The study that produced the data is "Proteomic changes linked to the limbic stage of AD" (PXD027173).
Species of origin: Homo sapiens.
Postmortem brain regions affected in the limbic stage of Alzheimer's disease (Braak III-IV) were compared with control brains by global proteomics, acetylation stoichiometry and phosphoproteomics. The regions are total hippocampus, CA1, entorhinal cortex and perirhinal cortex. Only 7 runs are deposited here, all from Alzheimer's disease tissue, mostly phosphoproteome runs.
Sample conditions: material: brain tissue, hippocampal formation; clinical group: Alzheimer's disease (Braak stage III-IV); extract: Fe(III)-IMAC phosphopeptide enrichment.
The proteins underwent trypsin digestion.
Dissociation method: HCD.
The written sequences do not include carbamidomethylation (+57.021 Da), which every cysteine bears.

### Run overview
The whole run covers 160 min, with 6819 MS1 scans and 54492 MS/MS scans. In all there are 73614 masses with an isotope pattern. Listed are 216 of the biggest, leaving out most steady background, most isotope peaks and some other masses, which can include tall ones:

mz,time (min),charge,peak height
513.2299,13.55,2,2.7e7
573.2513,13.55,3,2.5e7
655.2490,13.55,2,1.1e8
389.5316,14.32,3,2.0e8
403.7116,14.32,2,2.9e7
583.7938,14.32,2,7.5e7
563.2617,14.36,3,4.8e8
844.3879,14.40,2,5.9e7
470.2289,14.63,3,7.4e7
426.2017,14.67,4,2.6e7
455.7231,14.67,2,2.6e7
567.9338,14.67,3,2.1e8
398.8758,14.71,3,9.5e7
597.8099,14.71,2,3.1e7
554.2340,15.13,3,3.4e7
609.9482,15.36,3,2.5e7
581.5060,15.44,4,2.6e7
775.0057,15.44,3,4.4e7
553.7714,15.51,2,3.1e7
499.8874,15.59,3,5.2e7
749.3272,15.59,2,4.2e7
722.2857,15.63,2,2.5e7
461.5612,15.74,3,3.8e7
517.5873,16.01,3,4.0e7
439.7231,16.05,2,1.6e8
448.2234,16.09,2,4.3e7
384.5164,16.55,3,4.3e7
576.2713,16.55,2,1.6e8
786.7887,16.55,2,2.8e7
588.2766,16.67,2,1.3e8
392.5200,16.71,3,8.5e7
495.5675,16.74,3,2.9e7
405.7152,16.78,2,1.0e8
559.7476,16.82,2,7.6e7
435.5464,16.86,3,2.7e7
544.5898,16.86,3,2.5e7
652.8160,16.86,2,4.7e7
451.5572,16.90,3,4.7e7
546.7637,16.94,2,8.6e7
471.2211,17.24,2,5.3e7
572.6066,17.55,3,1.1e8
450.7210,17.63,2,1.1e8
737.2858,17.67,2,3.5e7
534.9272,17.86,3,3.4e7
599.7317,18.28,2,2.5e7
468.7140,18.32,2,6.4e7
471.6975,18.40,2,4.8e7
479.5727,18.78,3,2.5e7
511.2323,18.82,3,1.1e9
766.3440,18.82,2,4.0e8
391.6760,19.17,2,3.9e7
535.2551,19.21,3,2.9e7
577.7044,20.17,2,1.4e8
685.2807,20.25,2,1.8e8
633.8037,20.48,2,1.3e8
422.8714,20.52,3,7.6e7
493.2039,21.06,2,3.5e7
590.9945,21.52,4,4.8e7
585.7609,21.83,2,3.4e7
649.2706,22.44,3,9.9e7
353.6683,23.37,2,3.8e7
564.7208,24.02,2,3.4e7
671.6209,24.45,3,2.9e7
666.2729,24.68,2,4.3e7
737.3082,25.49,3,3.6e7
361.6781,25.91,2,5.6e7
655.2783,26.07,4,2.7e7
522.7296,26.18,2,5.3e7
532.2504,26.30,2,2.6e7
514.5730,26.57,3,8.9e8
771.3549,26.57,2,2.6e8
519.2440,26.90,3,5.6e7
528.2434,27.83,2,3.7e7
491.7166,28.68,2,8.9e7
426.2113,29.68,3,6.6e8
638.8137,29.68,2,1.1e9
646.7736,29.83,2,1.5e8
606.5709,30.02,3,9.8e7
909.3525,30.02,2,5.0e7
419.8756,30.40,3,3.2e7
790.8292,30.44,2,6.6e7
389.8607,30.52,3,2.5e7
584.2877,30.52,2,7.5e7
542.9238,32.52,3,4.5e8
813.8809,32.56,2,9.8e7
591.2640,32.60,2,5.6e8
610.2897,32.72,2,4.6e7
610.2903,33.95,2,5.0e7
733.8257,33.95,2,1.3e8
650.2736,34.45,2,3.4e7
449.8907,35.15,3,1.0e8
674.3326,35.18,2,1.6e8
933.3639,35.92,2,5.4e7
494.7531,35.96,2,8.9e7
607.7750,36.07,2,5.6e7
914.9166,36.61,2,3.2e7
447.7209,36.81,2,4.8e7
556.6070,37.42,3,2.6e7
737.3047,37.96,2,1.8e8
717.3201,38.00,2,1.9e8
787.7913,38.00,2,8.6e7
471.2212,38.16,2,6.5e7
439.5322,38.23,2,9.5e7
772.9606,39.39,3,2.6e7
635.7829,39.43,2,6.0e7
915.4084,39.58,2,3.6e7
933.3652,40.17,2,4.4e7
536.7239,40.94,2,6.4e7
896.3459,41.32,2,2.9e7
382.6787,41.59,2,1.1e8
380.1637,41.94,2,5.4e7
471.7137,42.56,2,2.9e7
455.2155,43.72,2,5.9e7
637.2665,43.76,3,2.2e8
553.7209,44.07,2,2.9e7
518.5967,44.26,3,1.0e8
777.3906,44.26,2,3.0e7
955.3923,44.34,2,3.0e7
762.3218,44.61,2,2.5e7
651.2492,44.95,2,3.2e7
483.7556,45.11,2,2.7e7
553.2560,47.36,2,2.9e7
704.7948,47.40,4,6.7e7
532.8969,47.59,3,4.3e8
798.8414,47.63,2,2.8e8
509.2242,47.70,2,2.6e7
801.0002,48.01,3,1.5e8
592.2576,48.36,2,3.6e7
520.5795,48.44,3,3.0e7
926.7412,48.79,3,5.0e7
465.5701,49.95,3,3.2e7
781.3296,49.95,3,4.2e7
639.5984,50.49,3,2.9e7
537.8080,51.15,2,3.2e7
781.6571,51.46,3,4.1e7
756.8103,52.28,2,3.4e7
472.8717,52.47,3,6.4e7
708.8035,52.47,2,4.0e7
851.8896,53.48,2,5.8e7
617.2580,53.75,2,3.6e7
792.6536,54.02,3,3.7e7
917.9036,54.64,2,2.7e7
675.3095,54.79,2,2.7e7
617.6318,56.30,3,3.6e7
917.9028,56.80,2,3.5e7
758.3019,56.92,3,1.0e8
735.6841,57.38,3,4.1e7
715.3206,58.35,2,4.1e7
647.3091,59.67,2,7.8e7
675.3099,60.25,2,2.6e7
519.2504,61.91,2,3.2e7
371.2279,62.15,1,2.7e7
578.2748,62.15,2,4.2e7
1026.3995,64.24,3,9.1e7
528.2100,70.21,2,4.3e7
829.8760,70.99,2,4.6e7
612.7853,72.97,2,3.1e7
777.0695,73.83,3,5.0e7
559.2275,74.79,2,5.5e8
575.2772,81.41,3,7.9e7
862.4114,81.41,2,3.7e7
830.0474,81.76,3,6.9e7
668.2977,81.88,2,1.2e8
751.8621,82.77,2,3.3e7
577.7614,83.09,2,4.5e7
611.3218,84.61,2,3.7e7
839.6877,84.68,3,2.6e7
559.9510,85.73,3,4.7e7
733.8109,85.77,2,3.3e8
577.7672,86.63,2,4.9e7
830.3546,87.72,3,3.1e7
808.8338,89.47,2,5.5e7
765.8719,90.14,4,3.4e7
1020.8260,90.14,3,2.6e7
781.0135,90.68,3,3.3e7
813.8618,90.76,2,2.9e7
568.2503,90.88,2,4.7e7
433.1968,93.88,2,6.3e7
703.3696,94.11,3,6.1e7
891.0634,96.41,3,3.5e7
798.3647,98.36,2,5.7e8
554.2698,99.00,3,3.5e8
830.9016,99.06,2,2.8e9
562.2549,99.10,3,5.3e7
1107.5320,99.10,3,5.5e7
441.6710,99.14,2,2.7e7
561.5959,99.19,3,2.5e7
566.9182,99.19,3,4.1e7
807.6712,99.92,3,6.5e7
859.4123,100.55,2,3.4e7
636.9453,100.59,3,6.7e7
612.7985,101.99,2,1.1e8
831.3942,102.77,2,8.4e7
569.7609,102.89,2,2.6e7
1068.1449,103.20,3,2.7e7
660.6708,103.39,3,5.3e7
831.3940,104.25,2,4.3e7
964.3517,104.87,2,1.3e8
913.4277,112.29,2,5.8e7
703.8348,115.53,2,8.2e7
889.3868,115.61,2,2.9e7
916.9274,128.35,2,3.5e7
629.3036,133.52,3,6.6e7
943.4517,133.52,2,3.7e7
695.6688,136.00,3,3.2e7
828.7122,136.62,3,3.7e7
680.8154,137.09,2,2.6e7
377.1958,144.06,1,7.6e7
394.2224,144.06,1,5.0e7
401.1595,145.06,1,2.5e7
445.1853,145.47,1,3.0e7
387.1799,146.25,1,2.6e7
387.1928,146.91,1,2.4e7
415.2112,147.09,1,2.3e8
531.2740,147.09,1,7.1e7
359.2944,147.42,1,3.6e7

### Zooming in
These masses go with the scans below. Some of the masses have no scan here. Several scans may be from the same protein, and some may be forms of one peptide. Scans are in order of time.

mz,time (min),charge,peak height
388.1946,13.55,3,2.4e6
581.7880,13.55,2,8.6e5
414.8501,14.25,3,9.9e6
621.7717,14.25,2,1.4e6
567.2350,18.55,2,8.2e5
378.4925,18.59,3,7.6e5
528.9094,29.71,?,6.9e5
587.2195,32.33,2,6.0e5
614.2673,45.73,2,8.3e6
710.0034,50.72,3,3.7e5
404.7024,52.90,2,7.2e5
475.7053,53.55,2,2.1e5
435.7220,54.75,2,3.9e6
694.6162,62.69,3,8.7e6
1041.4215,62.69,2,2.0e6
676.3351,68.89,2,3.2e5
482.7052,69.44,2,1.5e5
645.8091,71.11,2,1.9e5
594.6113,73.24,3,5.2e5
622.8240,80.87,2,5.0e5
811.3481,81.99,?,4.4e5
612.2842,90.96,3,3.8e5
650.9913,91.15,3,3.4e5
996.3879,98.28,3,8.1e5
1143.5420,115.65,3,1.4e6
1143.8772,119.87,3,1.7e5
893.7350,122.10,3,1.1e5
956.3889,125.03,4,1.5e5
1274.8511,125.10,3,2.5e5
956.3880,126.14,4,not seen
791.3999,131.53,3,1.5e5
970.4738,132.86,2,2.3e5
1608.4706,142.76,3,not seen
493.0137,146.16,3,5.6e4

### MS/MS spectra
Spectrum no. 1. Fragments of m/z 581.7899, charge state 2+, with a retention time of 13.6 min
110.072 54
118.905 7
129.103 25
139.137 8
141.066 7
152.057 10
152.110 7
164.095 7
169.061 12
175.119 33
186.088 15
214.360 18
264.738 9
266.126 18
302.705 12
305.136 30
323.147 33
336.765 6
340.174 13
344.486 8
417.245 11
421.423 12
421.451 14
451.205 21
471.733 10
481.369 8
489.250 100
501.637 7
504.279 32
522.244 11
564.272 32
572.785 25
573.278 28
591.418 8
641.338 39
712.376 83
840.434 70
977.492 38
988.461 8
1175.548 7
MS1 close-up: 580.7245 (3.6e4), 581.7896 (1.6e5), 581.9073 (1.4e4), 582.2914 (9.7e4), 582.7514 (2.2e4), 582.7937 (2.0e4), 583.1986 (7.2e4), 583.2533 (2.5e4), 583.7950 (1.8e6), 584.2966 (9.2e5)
Assignment: GQHQAHSLER
Probability correct: 0.99
From: Myelin proteolipid protein (PLP1, P60201)
Marked peaks:
110.072  imm. H
169.061  b2-NH3
175.119  y1
186.088  b2
266.126  int(QH)
305.136  b3-H2O
323.147  b3
417.245  y3
451.205  b4
489.250  y8++
504.279  y4
522.244  b5
572.785  parent-H2O++
573.278  parent-NH3++
641.338  y5
712.376  y6
840.434  y7
977.492  y8
988.461  b9

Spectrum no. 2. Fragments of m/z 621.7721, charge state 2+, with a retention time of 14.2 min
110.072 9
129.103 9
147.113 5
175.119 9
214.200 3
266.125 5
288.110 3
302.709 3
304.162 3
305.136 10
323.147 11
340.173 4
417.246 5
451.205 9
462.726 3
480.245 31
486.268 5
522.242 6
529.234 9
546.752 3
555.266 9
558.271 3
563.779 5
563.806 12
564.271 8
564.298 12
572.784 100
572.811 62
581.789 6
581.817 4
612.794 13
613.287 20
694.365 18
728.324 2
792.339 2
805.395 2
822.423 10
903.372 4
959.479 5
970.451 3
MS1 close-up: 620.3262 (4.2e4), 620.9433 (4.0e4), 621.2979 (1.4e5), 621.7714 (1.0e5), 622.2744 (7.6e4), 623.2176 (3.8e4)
Relative to scan 1, this peptide measures about 79.96 Da heavier. Shared peaks include that scan's b3, b4, b5, y1 and y3. Moved by the same mass, divided by the ion's charge: that scan's y6 to 792.339, y8++ to 529.234.
Assignment: GQHQAHS(+79.97)LER
Probability correct: 0.99
From: Myelin proteolipid protein (PLP1, P60201)
Marked peaks:
110.072  imm. H
175.119  y1
266.125  int(QH)
304.162  y2
305.136  b3-H2O
323.147  b3
417.246  y3
451.205  b4
480.245  y8-H3PO4++
486.268  y4-H3PO4
522.242  b5
529.234  y8++
572.784  parent-H3PO4++
694.365  y6-H3PO4
728.324  b7-H3PO4
792.339  y6
822.423  y7-H3PO4
903.372  y7-NH3
959.479  y8-H3PO4
970.451  b9-H3PO4

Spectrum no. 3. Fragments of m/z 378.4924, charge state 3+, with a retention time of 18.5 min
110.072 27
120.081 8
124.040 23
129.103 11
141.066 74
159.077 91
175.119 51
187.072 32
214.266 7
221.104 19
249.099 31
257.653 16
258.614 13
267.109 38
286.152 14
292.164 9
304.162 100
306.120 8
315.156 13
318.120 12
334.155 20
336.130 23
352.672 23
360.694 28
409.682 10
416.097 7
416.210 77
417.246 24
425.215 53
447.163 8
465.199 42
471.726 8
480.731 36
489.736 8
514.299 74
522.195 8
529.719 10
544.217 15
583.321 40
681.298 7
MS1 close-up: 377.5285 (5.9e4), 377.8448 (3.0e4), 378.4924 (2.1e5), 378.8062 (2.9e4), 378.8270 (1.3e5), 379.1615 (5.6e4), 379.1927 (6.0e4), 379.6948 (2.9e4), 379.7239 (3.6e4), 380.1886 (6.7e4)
Assignment: GEEHS(+79.97)PLER
Probability correct: 0.99
From: Voltage-dependent L-type calcium channel subunit beta-3 (CACNB3, P54284)
Marked peaks:
110.072  imm. H
159.077  a2
175.119  y1
187.072  b2
249.099  int(EH-H2O)
257.653  y4++
267.109  int(EH)
286.152  y2-H2O
292.164  y5-H3PO4++
304.162  y2
360.694  y6-H3PO4++
409.682  y6++
417.246  y3
425.215  y7-H3PO4++
465.199  y7-H2O++
489.736  y8-H3PO4++
514.299  y4
522.195  b5-H3PO4
529.719  y8-H2O++
583.321  y5-H3PO4
681.298  y5

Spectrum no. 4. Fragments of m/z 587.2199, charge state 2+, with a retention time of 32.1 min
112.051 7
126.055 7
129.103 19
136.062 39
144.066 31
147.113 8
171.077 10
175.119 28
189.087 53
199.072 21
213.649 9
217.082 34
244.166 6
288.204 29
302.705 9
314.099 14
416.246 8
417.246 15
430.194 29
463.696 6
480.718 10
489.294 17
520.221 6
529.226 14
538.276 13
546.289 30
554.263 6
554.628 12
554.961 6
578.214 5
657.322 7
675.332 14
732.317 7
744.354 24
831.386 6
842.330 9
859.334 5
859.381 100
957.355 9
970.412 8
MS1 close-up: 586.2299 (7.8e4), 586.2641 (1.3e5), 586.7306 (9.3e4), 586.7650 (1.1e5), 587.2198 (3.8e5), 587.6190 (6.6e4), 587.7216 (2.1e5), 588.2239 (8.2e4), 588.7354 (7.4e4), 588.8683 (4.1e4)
Assignment: DTDS(+79.97)EEEIR
Probability correct: 0.99
From: Calmodulin-1 (CALM1, P0DP23)
Marked peaks:
175.119  y1
189.087  a2
199.072  b2-H2O
217.082  b2
288.204  y2
314.099  b3-H2O
417.246  y3
430.194  y7-H3PO4++
480.718  y8-H3PO4++
546.289  y4
578.214  parent-H2O++
657.322  y5-H2O
675.332  y5
744.354  y6-H3PO4
842.330  y6
859.381  y7-H3PO4
957.355  y7

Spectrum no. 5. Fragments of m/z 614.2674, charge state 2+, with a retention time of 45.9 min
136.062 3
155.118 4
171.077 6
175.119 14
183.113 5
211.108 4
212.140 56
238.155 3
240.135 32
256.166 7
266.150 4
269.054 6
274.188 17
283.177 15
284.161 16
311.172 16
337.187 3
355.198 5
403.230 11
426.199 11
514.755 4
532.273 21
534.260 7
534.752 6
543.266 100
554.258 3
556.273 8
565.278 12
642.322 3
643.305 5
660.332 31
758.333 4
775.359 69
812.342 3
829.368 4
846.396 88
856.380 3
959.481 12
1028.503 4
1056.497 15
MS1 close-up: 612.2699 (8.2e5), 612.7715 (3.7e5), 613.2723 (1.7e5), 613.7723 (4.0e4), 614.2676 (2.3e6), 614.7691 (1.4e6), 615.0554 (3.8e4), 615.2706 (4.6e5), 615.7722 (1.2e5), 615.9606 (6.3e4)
Assignment: TS(+79.97)LADQEEVR
Probability correct: 0.98
From: Phospholipid-transporting ATPase IA (ATP8A1, Q9Y2Q0)
Marked peaks:
171.077  b2-H3PO4
175.119  y1
269.054  b2
274.188  y2
284.161  b3-H3PO4
355.198  b4-H3PO4
403.230  y3
514.755  y9-H3PO4++
532.273  y4
565.278  parent-H3PO4++
642.322  y5-H2O
643.305  y5-NH3
660.332  y5
758.333  y6-NH3
775.359  y6
829.368  y7-NH3
846.396  y7
959.481  y8
1028.503  y9-H3PO4

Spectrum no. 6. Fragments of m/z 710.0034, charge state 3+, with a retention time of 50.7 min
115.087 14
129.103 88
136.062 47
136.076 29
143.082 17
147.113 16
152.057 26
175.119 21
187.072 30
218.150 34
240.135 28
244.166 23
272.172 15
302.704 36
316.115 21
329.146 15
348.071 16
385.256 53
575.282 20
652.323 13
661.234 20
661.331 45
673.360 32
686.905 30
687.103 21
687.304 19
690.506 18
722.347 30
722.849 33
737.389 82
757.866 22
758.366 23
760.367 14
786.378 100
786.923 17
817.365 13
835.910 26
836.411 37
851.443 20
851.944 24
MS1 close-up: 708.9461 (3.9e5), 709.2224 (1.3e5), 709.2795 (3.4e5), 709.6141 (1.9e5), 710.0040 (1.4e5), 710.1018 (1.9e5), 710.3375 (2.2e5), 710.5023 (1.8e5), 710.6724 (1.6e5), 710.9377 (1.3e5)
Assignment: AAGEEVGAGGGPGGGRPGAGT(+79.97)PLR
Probability correct: 0.90
From: Tumor protein p63-regulated gene 1-like protein (TPRG1L, Q5T0D9)
Marked peaks:
115.087  a2
143.082  b2
175.119  y1
316.115  int(GEE)
329.146  b4
385.256  y3
673.360  y16-H3PO4++
722.347  y16++
722.849  y16++ 13C
737.389  y18-H3PO4++
757.866  y17++
758.366  y17++ 13C
786.378  y18++
786.923  y19-H3PO4++
835.910  y19++
836.411  y19++ 13C
851.443  y20-H3PO4++
851.944  y20-H3PO4++ 13C

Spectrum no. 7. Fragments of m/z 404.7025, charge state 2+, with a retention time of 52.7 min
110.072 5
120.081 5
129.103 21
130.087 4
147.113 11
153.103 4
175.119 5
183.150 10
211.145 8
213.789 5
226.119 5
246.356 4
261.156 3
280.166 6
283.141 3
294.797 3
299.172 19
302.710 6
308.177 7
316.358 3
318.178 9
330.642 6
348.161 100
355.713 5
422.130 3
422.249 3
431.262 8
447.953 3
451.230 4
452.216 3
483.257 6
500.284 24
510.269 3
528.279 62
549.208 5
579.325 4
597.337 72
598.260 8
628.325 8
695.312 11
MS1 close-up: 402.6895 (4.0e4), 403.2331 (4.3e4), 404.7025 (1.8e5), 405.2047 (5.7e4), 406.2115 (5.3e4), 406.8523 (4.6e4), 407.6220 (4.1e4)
Assignment: LPS(+79.97)LGNK
Probability correct: 0.99
From: Cystine/glutamate transporter (SLC7A11, Q9UPY5)
Marked peaks:
129.103  y1-H2O
130.087  y1-NH3
147.113  y1
183.150  a2
211.145  b2
261.156  y2
280.166  b3-H3PO4
299.172  y6-H3PO4++
318.178  y3
348.161  y6++
355.713  parent-H3PO4++
431.262  y4
500.284  y5-H3PO4
549.208  int(PS(+79.97)LGN)
597.337  y6-H3PO4
598.260  y5
695.312  y6

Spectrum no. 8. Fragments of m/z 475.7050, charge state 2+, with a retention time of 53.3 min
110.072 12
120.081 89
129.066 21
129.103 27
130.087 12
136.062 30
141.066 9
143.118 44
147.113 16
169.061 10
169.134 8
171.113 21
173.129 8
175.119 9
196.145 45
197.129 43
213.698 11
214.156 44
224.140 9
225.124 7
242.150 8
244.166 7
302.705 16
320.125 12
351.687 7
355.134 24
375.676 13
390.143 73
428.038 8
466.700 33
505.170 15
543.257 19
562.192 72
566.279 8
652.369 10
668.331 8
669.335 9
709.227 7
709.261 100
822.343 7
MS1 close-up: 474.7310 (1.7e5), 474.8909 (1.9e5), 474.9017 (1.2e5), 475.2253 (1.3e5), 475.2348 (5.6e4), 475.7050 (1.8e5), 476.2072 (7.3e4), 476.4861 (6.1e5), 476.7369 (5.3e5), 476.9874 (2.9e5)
Assignment: QIFGDY(+79.97)K
Probability correct: 0.99
From: Myelin proteolipid protein (PLP1, P60201)
Marked peaks:
120.081  imm. F
129.103  y1-H2O
130.087  y1-NH3
147.113  y1
214.156  a2
224.140  b2-H2O
225.124  b2-NH3
242.150  b2
320.125  int(FGD)
355.134  y5++
390.143  y2
466.700  parent-H2O++
505.170  y3
543.257  b5-H2O
562.192  y4
709.261  y5
822.343  y6

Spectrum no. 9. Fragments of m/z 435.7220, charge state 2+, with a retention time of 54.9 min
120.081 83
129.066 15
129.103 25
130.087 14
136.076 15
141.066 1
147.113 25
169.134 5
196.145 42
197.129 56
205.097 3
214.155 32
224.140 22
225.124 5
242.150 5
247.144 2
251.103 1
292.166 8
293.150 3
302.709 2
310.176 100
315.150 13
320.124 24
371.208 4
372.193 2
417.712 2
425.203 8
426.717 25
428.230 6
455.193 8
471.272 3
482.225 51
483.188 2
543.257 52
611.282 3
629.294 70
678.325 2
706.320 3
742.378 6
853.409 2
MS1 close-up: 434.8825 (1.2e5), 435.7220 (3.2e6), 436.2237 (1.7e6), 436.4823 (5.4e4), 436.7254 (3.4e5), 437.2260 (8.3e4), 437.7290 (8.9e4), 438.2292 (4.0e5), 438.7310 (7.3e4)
Against scan 8, the neutral mass is about 79.97 Da lighter. The peaks in common include that scan's b2 and y1. Shifted by that mass, divided by the ion's charge: that scan's y2 to 310.176, y3 to 425.203, y4 to 482.225, y5 to 629.294, y5++ to 315.150.
Assignment: QIFGDYK
Probability correct: 0.99
From: Myelin proteolipid protein (PLP1, P60201)
Marked peaks:
120.081  imm. F
129.103  y1-H2O
130.087  y1-NH3
136.076  imm. Y
147.113  y1
205.097  int(FG)
214.155  a2
224.140  b2-H2O
225.124  b2-NH3
242.150  b2
292.166  y2-H2O
293.150  y2-NH3
310.176  y2
315.150  y5++
320.124  int(FGD)
371.208  b3-H2O
372.193  b3-NH3
425.203  y3
426.717  parent-H2O++
428.230  b4-H2O
482.225  y4
483.188  int(FGDY)
543.257  b5-H2O
611.282  y5-H2O
629.294  y5
706.320  b6-H2O
742.378  y6

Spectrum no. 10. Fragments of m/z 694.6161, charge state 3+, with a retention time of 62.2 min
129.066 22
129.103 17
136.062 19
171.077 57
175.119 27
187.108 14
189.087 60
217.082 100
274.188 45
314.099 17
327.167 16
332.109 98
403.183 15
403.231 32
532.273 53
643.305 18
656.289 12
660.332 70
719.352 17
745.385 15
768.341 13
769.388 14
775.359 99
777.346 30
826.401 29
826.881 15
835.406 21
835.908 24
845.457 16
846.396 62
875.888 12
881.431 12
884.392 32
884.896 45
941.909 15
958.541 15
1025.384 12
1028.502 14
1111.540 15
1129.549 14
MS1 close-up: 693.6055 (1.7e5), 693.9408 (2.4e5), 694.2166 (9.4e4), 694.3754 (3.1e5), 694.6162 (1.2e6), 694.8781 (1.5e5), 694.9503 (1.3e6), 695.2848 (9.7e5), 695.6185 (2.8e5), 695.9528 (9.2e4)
Compared with scan 5, this peptide measures about 854.31 Da heavier. Recurring here: that scan's y1, y2, y3, y4, y5, y6 and y7.
Assignment: TDDVS(+79.97)EKTS(+79.97)LADQEEVR
Probability correct: 0.90
Other possibilities: TDDVS(+79.97)EKT(+79.97)SLADQEEVR - 0.05
Positional isomers that this scan does not fully resolve.
From: Phospholipid-transporting ATPase IA (ATP8A1, Q9Y2Q0)
Marked peaks under the best match:
175.119  y1
189.087  a2
217.082  b2
274.188  y2
314.099  b3-H2O
332.109  b3
403.231  y3
532.273  y4
643.305  y5-NH3
660.332  y5
775.359  y6
777.346  y13-H3PO4++
826.881  y14-H3PO4++
846.396  y7
884.392  y15-H3PO4++
884.896  y15-H3PO4++ 13C
941.909  y16-H3PO4++
1025.384  b9-H3PO4
1028.502  y9-H3PO4
1129.549  y10-H3PO4

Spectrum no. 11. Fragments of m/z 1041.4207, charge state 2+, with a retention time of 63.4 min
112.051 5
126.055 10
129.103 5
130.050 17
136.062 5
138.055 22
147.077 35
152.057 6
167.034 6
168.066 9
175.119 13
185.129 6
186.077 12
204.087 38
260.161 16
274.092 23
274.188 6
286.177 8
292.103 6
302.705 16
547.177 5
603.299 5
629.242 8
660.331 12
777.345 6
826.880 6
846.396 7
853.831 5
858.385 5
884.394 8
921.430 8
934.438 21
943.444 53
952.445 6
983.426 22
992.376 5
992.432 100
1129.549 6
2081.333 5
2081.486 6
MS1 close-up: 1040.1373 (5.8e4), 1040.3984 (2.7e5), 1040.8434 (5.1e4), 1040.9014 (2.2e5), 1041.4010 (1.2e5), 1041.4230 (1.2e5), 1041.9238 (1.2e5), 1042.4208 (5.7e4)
Same neutral mass as scan 10, in a different charge state. The peaks in common include that scan's y1, y2, y5 and y7.
Assignment: TDDVS(+79.97)EKTS(+79.97)LADQEEVR
Probability correct: 0.95
From: Phospholipid-transporting ATPase IA (ATP8A1, Q9Y2Q0)
Marked peaks:
175.119  y1
274.188  y2
629.242  b6-H3PO4
660.331  y5
777.345  y13-H3PO4++
826.880  y14-H3PO4++
846.396  y7
858.385  b8-H3PO4
884.394  y15-H3PO4++
992.432  parent-H3PO4++
1129.549  y10-H3PO4

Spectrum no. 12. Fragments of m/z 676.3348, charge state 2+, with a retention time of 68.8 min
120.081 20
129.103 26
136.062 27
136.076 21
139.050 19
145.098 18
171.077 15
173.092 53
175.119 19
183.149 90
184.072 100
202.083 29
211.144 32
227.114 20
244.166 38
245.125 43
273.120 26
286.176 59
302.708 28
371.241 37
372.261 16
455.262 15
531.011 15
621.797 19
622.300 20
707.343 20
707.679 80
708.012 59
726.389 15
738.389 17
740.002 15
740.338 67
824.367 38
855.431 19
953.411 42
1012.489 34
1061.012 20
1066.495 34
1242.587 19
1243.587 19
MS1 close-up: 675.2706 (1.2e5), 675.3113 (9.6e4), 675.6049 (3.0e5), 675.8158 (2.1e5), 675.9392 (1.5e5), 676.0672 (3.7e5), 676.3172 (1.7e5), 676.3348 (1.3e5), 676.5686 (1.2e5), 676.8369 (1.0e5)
Assignment: TALLEANS(+79.97)TPVR
Probability correct: 0.50
Other possibilities: TALLEANST(+79.97)PVR - 0.50
Positional isomers that this scan does not fully resolve.
From: Isoform 2 of Pleckstrin homology domain-containing family B member 1 (PLEKHB1, Q9UF11-2)
Marked peaks under the best match:
145.098  a2
173.092  b2
175.119  y1
286.176  b3
371.241  y3
455.262  y4-NH3
726.389  y7-H3PO4
824.367  y7
855.431  y8-H3PO4
953.411  y8
1066.495  y9

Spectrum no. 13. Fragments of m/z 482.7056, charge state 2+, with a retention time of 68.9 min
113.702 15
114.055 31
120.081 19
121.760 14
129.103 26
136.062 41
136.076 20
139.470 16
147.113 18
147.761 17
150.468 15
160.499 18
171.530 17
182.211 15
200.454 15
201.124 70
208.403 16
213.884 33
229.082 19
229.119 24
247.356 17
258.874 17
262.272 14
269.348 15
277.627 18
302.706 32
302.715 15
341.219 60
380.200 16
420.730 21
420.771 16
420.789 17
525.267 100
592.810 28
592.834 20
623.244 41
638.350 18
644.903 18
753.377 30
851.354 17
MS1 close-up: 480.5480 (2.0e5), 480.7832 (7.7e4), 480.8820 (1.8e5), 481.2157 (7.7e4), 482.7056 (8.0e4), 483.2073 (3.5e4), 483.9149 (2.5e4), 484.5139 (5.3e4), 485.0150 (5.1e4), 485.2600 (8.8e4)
Assignment: (+42.01)-ADLDS(+79.97)PPK
Probability correct: 0.99
From: Conserved oligomeric Golgi complex subunit 4 (COG4, Q9H9E3)
Marked peaks:
114.055  b1
129.103  y1-H2O
147.113  y1
229.082  b2
341.219  y3
525.267  y5-H3PO4
623.244  y5
638.350  y6-H3PO4
753.377  y7-H3PO4
851.354  y7

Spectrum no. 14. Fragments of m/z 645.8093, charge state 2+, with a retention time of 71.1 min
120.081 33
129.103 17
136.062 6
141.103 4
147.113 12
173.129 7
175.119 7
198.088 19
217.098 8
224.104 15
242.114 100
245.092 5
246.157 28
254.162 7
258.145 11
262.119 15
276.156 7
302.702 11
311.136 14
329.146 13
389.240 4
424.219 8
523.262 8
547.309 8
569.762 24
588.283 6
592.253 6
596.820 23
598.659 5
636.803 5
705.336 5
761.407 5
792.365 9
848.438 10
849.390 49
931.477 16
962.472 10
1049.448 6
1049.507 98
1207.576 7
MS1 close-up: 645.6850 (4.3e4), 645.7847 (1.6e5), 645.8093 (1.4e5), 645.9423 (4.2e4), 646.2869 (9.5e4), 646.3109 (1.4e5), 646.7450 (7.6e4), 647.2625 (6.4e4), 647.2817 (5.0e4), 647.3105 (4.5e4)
Assignment: T(-18.01)SASIGSLCADAR
Probability correct: 0.70
Other possibilities: TS(-18.01)ASIGSLCADAR - 0.20
Positional isomers that this scan does not fully resolve.
From: Myelin proteolipid protein (PLP1, P60201)
Marked peaks under the best match:
175.119  y1
224.104  b3-H2O
242.114  b3
246.157  y2
258.145  int(SIG)
311.136  b4-H2O
329.146  b4
424.219  b5-H2O
592.253  y5
636.803  parent-H2O++
705.336  y6
792.365  y7
849.390  y8
962.472  y9
1049.507  y10
1207.576  y12

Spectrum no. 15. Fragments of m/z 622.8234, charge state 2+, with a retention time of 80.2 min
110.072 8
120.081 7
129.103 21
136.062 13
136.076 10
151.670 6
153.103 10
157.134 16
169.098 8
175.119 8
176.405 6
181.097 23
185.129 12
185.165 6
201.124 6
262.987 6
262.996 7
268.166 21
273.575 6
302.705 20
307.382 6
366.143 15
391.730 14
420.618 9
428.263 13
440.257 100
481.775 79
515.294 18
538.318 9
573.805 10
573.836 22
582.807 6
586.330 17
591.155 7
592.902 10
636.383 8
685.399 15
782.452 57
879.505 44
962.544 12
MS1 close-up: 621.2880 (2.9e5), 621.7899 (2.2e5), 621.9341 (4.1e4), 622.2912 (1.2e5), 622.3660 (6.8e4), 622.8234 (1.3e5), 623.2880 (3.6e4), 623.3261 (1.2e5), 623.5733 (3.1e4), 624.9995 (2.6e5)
Assignment: AIT(+79.97)PPVASPVGR
Probability correct: 0.99
From: Trafficking protein particle complex subunit 14 (TRAPPC14, Q8WVR3)
Marked peaks:
157.134  a2
175.119  y1
185.129  b2
268.166  b3-H3PO4
366.143  b3
391.730  y8++
428.263  y4
440.257  y9++
481.775  y10-H3PO4++
515.294  y5
538.318  y11-H3PO4++
573.836  parent-H3PO4++
586.330  y6
685.399  y7
782.452  y8
879.505  y9
962.544  y10-H3PO4

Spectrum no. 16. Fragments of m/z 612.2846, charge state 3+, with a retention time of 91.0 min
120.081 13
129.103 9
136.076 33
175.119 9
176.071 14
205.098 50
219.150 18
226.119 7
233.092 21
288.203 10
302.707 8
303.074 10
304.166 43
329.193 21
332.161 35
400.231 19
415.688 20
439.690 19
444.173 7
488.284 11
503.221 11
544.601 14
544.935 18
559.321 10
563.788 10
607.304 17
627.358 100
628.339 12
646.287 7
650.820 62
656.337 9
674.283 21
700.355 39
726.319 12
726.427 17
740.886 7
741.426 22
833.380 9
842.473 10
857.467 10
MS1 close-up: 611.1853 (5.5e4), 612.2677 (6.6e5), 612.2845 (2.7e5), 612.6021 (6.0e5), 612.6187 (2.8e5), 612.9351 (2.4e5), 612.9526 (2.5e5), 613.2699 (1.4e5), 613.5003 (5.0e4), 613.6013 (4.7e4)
Assignment: VFDKDGNGYIS(+79.97)AAELR
Probability correct: 0.90
From: Calmodulin-1 (CALM1, P0DP23)
Marked peaks:
120.081  imm. F
136.076  imm. Y
175.119  y1
219.150  a2
288.203  y2
488.284  y4
559.321  y5
628.339  y6-H3PO4
674.283  b12++
726.319  y6
741.426  y7-H3PO4
833.380  b8

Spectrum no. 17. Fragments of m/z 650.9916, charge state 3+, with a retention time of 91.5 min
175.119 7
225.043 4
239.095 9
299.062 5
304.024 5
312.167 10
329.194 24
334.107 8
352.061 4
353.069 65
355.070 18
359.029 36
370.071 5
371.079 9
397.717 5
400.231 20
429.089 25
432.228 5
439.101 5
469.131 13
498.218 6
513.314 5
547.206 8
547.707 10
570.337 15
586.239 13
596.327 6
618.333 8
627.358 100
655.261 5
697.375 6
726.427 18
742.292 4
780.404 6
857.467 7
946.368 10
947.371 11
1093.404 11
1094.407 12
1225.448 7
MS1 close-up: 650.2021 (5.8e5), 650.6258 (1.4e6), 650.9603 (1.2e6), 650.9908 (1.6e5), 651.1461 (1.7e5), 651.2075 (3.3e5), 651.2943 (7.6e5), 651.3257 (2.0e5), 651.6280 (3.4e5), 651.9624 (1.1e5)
Assignment: APVHFVEPLS(+79.97)PTGVAGHR
Probability correct: 0.90
From: Calmodulin-regulated spectrin-associated protein 1 (CAMSAP1, Q5T5Y3)
Marked peaks:
175.119  y1
397.717  y8++
432.228  y9-H3PO4++
596.327  y6
618.333  parent-H3PO4+++
697.375  y7
780.404  b7

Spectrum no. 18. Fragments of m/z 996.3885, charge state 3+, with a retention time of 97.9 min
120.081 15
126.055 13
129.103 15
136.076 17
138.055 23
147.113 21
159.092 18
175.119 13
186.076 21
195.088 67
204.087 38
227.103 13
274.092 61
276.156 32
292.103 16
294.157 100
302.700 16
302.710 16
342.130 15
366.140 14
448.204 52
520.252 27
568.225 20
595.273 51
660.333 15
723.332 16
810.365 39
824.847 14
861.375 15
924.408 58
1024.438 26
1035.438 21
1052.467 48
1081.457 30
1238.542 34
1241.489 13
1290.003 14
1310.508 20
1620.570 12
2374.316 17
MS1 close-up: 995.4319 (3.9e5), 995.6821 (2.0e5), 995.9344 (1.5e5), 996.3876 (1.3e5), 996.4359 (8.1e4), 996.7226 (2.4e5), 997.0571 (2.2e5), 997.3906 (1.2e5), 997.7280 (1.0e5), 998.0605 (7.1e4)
Assignment: GHVPEPEDYGCS(+79.97)PDEWQNSQFGDEK
Probability correct: 0.99
From: Phospholipid-transporting ATPase IA (ATP8A1, Q9Y2Q0)
Marked peaks:
120.081  imm. F
129.103  y1-H2O
136.076  imm. Y
147.113  y1
159.092  imm. W
195.088  b2
227.103  int(PE)
276.156  y2
294.157  b3
342.130  int(PED)
448.204  y4
520.252  b5
568.225  int(PEPED)
595.273  y5
723.332  y6
810.365  y7
824.847  y14-H3PO4++
861.375  b8
924.408  y8
1024.438  b9
1035.438  y9-NH3
1052.467  y9
1081.457  b10
1238.542  y10
1241.489  b11
1310.508  b12-H3PO4
1620.570  b14

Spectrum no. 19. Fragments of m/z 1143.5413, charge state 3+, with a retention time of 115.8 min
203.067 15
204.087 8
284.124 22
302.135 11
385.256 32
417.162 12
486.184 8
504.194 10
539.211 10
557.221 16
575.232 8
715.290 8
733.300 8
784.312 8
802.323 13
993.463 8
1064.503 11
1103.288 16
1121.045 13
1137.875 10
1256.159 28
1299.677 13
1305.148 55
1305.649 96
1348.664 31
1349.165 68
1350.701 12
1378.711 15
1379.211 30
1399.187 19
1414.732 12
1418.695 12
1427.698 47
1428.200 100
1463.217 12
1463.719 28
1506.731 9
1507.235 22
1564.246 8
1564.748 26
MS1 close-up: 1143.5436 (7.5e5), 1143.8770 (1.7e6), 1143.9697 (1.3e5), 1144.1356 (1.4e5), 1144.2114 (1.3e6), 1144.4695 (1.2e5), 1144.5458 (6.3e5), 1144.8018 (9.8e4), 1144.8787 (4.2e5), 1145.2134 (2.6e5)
Assignment: DSVDSAGTSPTAVLAAGEEVGAGGGPGGGRPGAGT(+79.97)PLR
Probability correct: 0.90
From: Tumor protein p63-regulated gene 1-like protein (TPRG1L, Q5T0D9)
Marked peaks:
203.067  b2
284.124  b3-H2O
302.135  b3
385.256  y3
417.162  b4
486.184  b5-H2O
504.194  b5
557.221  b6-H2O
575.232  b6
715.290  b8-H2O
733.300  b8
802.323  b9-H2O
993.463  y22++
1064.503  y24++
1121.045  y25++
1137.875  parent-NH3+++
1256.159  y29-H3PO4++
1299.677  y30-H3PO4++
1305.148  y29++
1305.649  y29++ 13C
1348.664  y30++
1349.165  y30++ 13C
1378.711  y32-H3PO4++
1379.211  y32-H3PO4++ 13C
1399.187  y31++
1418.695  y32-H2O++
1427.698  y32++
1428.200  y32++ 13C
1463.217  y33++
1463.719  y33++ 13C
1506.731  y34++
1507.235  y34++ 13C
1564.246  y35++
1564.748  y35++ 13C

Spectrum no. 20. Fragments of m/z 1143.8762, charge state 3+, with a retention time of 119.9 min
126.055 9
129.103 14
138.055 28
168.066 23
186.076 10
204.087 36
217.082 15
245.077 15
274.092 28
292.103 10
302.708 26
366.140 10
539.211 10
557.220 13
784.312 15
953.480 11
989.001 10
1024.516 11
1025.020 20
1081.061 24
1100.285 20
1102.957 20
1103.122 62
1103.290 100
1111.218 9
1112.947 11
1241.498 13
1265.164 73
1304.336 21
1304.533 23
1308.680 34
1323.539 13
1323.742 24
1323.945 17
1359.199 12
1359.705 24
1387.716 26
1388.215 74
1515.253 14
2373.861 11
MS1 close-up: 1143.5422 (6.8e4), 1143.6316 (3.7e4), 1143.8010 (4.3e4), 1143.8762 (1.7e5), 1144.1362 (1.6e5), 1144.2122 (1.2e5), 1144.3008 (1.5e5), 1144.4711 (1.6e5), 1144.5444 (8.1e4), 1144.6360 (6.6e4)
Assignment: DSVDS(+79.97)AGTSPTAVLAAGEEVGAGGGPGGGRPGAGTPLR with an M+1 precursor
Probability correct: 0.55
Other possibilities: DS(+79.97)VDSAGTSPTAVLAAGEEVGAGGGPGGGRPGAGTPLR with an M+1 precursor - 0.05
Positional isomers that this scan does not fully resolve.
From: Tumor protein p63-regulated gene 1-like protein (TPRG1L, Q5T0D9), if the peptide is right
Marked peaks under the best match:
557.220  b6-H3PO4
953.480  y22++
989.001  y23++
1024.516  y24++
1025.020  y24++ 13C
1081.061  y25++
1265.164  y29++
1308.680  y30++
1359.199  y31++
1359.705  y31++ 13C
1387.716  y32++
1388.215  y32++ 13C
1515.253  y35-H3PO4++

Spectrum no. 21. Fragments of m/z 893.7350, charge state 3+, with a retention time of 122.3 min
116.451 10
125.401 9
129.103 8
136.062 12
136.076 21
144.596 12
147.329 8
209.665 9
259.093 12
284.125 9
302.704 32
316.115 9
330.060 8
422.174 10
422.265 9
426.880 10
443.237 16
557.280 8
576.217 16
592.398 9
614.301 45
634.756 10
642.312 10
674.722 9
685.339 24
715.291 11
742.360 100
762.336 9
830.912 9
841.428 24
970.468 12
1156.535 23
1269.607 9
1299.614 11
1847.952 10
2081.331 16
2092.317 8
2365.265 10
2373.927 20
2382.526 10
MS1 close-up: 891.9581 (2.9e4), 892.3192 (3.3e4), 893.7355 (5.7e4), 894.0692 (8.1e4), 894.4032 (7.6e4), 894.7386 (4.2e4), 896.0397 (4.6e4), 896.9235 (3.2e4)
Assignment: DSVDSAGTS(+79.97)PTAVLAAGEEVGAGGGPGGGR
Probability correct: 0.40
Other possibilities: DSVDS(+79.97)AGTSPTAVLAAGEEVGAGGGPGGGR - 0.20; DS(+79.97)VDSAGTSPTAVLAAGEEVGAGGGPGGGR - 0.15; DSVDSAGT(+79.97)SPTAVLAAGEEVGAGGGPGGGR - 0.10
Positional isomers that this scan does not fully resolve.
From: Tumor protein p63-regulated gene 1-like protein (TPRG1L, Q5T0D9)
Marked peaks under the best match:
259.093  int(EE)
284.125  b3-H2O
316.115  int(GEE)
443.237  y5
557.280  y7
614.301  y8
685.339  y9
715.291  b8-H2O
742.360  y10
841.428  y11
970.468  y12
1156.535  y14

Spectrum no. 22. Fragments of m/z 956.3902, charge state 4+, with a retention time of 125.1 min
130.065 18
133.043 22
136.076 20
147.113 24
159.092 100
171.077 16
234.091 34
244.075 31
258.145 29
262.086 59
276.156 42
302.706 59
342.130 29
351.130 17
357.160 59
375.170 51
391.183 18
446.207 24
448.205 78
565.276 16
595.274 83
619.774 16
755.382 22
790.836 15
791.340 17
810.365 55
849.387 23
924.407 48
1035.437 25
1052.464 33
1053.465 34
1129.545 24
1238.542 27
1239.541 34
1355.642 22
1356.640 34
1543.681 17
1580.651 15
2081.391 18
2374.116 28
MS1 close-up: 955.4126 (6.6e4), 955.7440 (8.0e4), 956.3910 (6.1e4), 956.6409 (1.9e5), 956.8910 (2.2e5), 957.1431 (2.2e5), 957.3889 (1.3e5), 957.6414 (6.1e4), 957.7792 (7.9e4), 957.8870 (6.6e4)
Relative to scan 18, this peptide measures about 835.39 Da heavier. Shared peaks include that scan's y1, y2, y4, y5, y7, y8, y9 and y10. Moved by the same mass: scan 18's b3 to 1129.545 (b11 here), b5 to 1355.642 (b13 here).
Assignment: CTIAGVAYGHVPEPEDYGCS(+79.97)PDEWQNSQFGDEK
Probability correct: 0.90
From: Phospholipid-transporting ATPase IA (ATP8A1, Q9Y2Q0)
Marked peaks:
133.043  a1
136.076  imm. Y
147.113  y1
159.092  imm. W
234.091  a2
244.075  b2-H2O
258.145  y2-H2O
262.086  b2
276.156  y2
342.130  int(PED)
357.160  b3-H2O
375.170  b3
391.183  y3
446.207  b4
448.205  y4
565.276  b11++
595.274  y5
619.774  y10++
810.365  y7
924.407  y8
1035.437  y9-NH3
1052.464  y9
1053.465  y9 13C
1129.545  b11
1238.542  y10
1239.541  y10 13C
1355.642  b13
1356.640  b13 13C

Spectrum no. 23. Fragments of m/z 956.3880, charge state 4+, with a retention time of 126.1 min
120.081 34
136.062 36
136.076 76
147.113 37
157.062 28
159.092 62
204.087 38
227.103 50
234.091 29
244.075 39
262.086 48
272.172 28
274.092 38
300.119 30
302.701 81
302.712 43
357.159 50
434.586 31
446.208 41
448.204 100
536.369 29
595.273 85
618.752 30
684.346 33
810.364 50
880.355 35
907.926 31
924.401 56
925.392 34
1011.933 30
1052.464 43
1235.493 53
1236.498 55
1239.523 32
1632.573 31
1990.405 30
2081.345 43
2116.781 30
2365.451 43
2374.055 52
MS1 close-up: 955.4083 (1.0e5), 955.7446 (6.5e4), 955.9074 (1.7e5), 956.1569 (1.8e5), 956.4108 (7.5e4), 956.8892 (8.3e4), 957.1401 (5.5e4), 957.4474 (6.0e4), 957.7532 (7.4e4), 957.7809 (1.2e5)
Same precursor as scan 22. Recurring here: scan 22's b2, b4, y1, y4, y5, y7, y8 and y9.
Assignment: CTIAGVAYGHVPEPEDYGCS(+79.97)PDEWQNSQFGDEK
Probability correct: 0.75
Other possibilities: CTIAGVAY(+79.97)GHVPEPEDYGCSPDEWQNSQFGDEK - 0.10; CTIAGVAYGHVPEPEDY(+79.97)GCSPDEWQNSQFGDEK - 0.05
Positional isomers that this scan does not fully resolve.
From: Phospholipid-transporting ATPase IA (ATP8A1, Q9Y2Q0)
Marked peaks under the best match:
120.081  imm. F
136.076  imm. Y
147.113  y1
159.092  imm. W
227.103  int(PE)
234.091  a2
244.075  b2-H2O
262.086  b2
357.159  b3-H2O
446.208  b4
448.204  y4
595.273  y5
810.364  y7
924.401  y8
1052.464  y9

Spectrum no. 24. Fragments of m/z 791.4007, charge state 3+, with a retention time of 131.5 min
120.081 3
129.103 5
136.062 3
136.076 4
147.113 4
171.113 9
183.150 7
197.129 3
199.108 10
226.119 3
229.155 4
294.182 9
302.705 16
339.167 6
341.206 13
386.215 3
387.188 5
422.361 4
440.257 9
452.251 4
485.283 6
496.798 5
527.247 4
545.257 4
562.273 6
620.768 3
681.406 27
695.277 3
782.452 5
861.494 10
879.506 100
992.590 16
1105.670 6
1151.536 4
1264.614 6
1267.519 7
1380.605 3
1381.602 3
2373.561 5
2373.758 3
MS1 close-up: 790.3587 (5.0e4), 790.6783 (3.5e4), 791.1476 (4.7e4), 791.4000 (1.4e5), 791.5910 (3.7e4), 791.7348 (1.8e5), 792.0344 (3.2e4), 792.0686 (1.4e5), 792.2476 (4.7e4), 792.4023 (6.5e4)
Assignment: ASLDSAGGSGSS(+79.97)PILLPTPVVGGPR
Probability correct: 0.65
Other possibilities: ASLDSAGGSGS(+79.97)SPILLPTPVVGGPR - 0.15; ASLDSAGGS(+79.97)GSSPILLPTPVVGGPR - 0.10
Positional isomers that this scan does not fully resolve.
From: Rhotekin (RTKN, Q9BST9)
Marked peaks under the best match:
171.113  int(PT-CO)
197.129  int(PV)
199.108  int(PT)
341.206  y7++
386.215  y4
387.188  b4
440.257  y9++
485.283  y5
496.798  y10++
527.247  b6-H2O
545.257  b6
681.406  y7
782.452  y8
861.494  y9-H2O
879.506  y9
992.590  y10
1105.670  y11
1267.519  b14
1380.605  b15
1381.602  b15 13C

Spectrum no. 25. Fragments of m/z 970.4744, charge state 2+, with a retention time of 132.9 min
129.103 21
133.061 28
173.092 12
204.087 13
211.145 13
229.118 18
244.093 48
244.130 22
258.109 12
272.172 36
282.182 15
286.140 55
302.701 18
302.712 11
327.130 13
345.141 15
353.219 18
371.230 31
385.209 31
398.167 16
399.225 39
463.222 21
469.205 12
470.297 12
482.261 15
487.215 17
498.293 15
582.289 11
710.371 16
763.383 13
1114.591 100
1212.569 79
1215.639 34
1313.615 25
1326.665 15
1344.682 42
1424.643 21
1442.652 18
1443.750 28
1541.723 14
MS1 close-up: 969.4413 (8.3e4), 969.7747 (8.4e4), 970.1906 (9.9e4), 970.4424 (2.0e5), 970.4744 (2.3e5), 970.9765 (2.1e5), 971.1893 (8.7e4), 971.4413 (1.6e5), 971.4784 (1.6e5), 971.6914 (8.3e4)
Assignment: LDGLVETPTGYIES(+79.97)LPR
Probability correct: 0.85
From: Nucleosome assembly protein 1-like 1 (NAP1L1, P55209)
Marked peaks:
211.145  int(LP)
229.118  b2
272.172  y2
286.140  b3
371.230  a4
385.209  int(DGLV)
399.225  b4
463.222  int(GYIE)
470.297  a5
498.293  b5
710.371  b7-H2O
1114.591  y10-H3PO4
1212.569  y10
1215.639  y11-H3PO4
1313.615  y11
1344.682  y12-H3PO4
1424.643  y12-H2O
1442.652  y12
1443.750  y13-H3PO4
1541.723  y13

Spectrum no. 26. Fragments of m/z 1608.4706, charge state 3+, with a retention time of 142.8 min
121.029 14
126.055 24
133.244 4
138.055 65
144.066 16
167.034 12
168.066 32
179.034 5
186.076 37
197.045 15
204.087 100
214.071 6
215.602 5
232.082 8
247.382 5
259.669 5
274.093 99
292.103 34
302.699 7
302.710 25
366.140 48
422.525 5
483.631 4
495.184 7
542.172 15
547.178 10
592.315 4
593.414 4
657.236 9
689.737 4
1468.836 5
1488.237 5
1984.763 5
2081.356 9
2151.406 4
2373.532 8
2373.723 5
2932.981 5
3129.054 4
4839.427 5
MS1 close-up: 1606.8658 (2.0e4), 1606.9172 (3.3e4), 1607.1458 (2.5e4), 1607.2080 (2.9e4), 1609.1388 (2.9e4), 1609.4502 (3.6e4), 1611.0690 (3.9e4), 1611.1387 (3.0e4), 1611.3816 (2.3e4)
Assignment: unidentified

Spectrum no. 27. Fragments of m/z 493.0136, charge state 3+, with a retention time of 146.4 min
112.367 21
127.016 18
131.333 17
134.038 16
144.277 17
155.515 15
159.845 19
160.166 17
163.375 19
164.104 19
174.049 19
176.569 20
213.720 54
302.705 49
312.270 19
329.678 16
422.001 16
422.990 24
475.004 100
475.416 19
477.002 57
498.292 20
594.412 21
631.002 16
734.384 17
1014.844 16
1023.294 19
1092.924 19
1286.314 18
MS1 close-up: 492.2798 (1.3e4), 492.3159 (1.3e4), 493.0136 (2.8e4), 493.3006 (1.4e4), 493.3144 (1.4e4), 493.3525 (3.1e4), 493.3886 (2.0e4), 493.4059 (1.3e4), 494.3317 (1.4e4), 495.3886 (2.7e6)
Assignment: not identified

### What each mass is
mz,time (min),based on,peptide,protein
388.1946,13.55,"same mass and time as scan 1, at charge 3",GQHQAHSLER,PLP1
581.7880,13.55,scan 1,GQHQAHSLER,PLP1
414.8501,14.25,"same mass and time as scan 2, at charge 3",GQHQAHS(+79.97)LER,PLP1
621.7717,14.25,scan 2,GQHQAHS(+79.97)LER,PLP1
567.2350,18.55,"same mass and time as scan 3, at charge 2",GEEHS(+79.97)PLER,CACNB3
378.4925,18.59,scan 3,GEEHS(+79.97)PLER,CACNB3
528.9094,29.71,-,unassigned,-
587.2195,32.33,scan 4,DTDS(+79.97)EEEIR,CALM1
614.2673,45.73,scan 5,TS(+79.97)LADQEEVR,ATP8A1
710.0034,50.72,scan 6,AAGEEVGAGGGPGGGRPGAGT(+79.97)PLR,TPRG1L
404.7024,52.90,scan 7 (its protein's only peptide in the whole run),LPS(+79.97)LGNK,SLC7A11 (rests on one peptide)
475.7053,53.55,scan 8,QIFGDY(+79.97)K,PLP1
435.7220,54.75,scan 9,QIFGDYK,PLP1
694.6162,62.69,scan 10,TDDVS(+79.97)EKTS(+79.97)LADQEEVR (site uncertain),ATP8A1
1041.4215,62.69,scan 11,TDDVS(+79.97)EKTS(+79.97)LADQEEVR,ATP8A1
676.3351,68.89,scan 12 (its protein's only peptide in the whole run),TALLEANS(+79.97)TPVR (site uncertain),PLEKHB1 (rests on one peptide)
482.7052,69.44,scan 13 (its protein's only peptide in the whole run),(+42.01)-ADLDS(+79.97)PPK,COG4 (rests on one peptide)
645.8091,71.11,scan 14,T(-18.01)SASIGSLCADAR (site uncertain),PLP1
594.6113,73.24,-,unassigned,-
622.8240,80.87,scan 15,AIT(+79.97)PPVASPVGR,TRAPPC14
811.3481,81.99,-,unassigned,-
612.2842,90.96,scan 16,VFDKDGNGYIS(+79.97)AAELR,CALM1
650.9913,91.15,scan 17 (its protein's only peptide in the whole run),APVHFVEPLS(+79.97)PTGVAGHR,CAMSAP1 (rests on one peptide)
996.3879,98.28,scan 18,GHVPEPEDYGCS(+79.97)PDEWQNSQFGDEK,ATP8A1
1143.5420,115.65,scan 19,DSVDSAGTSPTAVLAAGEEVGAGGGPGGGRPGAGT(+79.97)PLR,TPRG1L
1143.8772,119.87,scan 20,DSVDS(+79.97)AGTSPTAVLAAGEEVGAGGGPGGGRPGAGTPLR with an M+1 precursor (uncertain),"TPRG1L, if the peptide is right"
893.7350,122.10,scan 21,DSVDSAGTS(+79.97)PTAVLAAGEEVGAGGGPGGGR (site uncertain),TPRG1L
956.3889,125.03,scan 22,CTIAGVAYGHVPEPEDYGCS(+79.97)PDEWQNSQFGDEK,ATP8A1
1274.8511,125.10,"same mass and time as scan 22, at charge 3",CTIAGVAYGHVPEPEDYGCS(+79.97)PDEWQNSQFGDEK,ATP8A1
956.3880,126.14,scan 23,CTIAGVAYGHVPEPEDYGCS(+79.97)PDEWQNSQFGDEK (site uncertain),ATP8A1
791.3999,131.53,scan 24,ASLDSAGGSGSS(+79.97)PILLPTPVVGGPR (site uncertain),RTKN
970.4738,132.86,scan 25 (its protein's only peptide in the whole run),LDGLVETPTGYIES(+79.97)LPR,NAP1L1 (rests on one peptide)
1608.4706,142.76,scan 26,unassigned,-
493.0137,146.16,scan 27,unassigned,-

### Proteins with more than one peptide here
- Scans 1, 2, 8, 9 and 14: 3 peptides of Myelin proteolipid protein (PLP1, P60201). These scans cover residues 99-105, 128-137 and 193-205 of its 277 residues.
- Scans 4 and 16: 2 peptides of Calmodulin-1 (CALM1, P0DP23). These scans cover residues 79-87 and 92-107 of its 149 residues.
- Scans 5, 10, 11, 18, 22 and 23: 4 peptides of Phospholipid-transporting ATPase IA (ATP8A1, Q9Y2Q0). These scans cover residues 21-37 and 424-456 of its 1164 residues.
- Scans 6, 19 and 21: 3 peptides of Tumor protein p63-regulated gene 1-like protein (TPRG1L, Q5T0D9). These scans cover residues 6-43 of its 272 residues. Scan 20 may belong here too.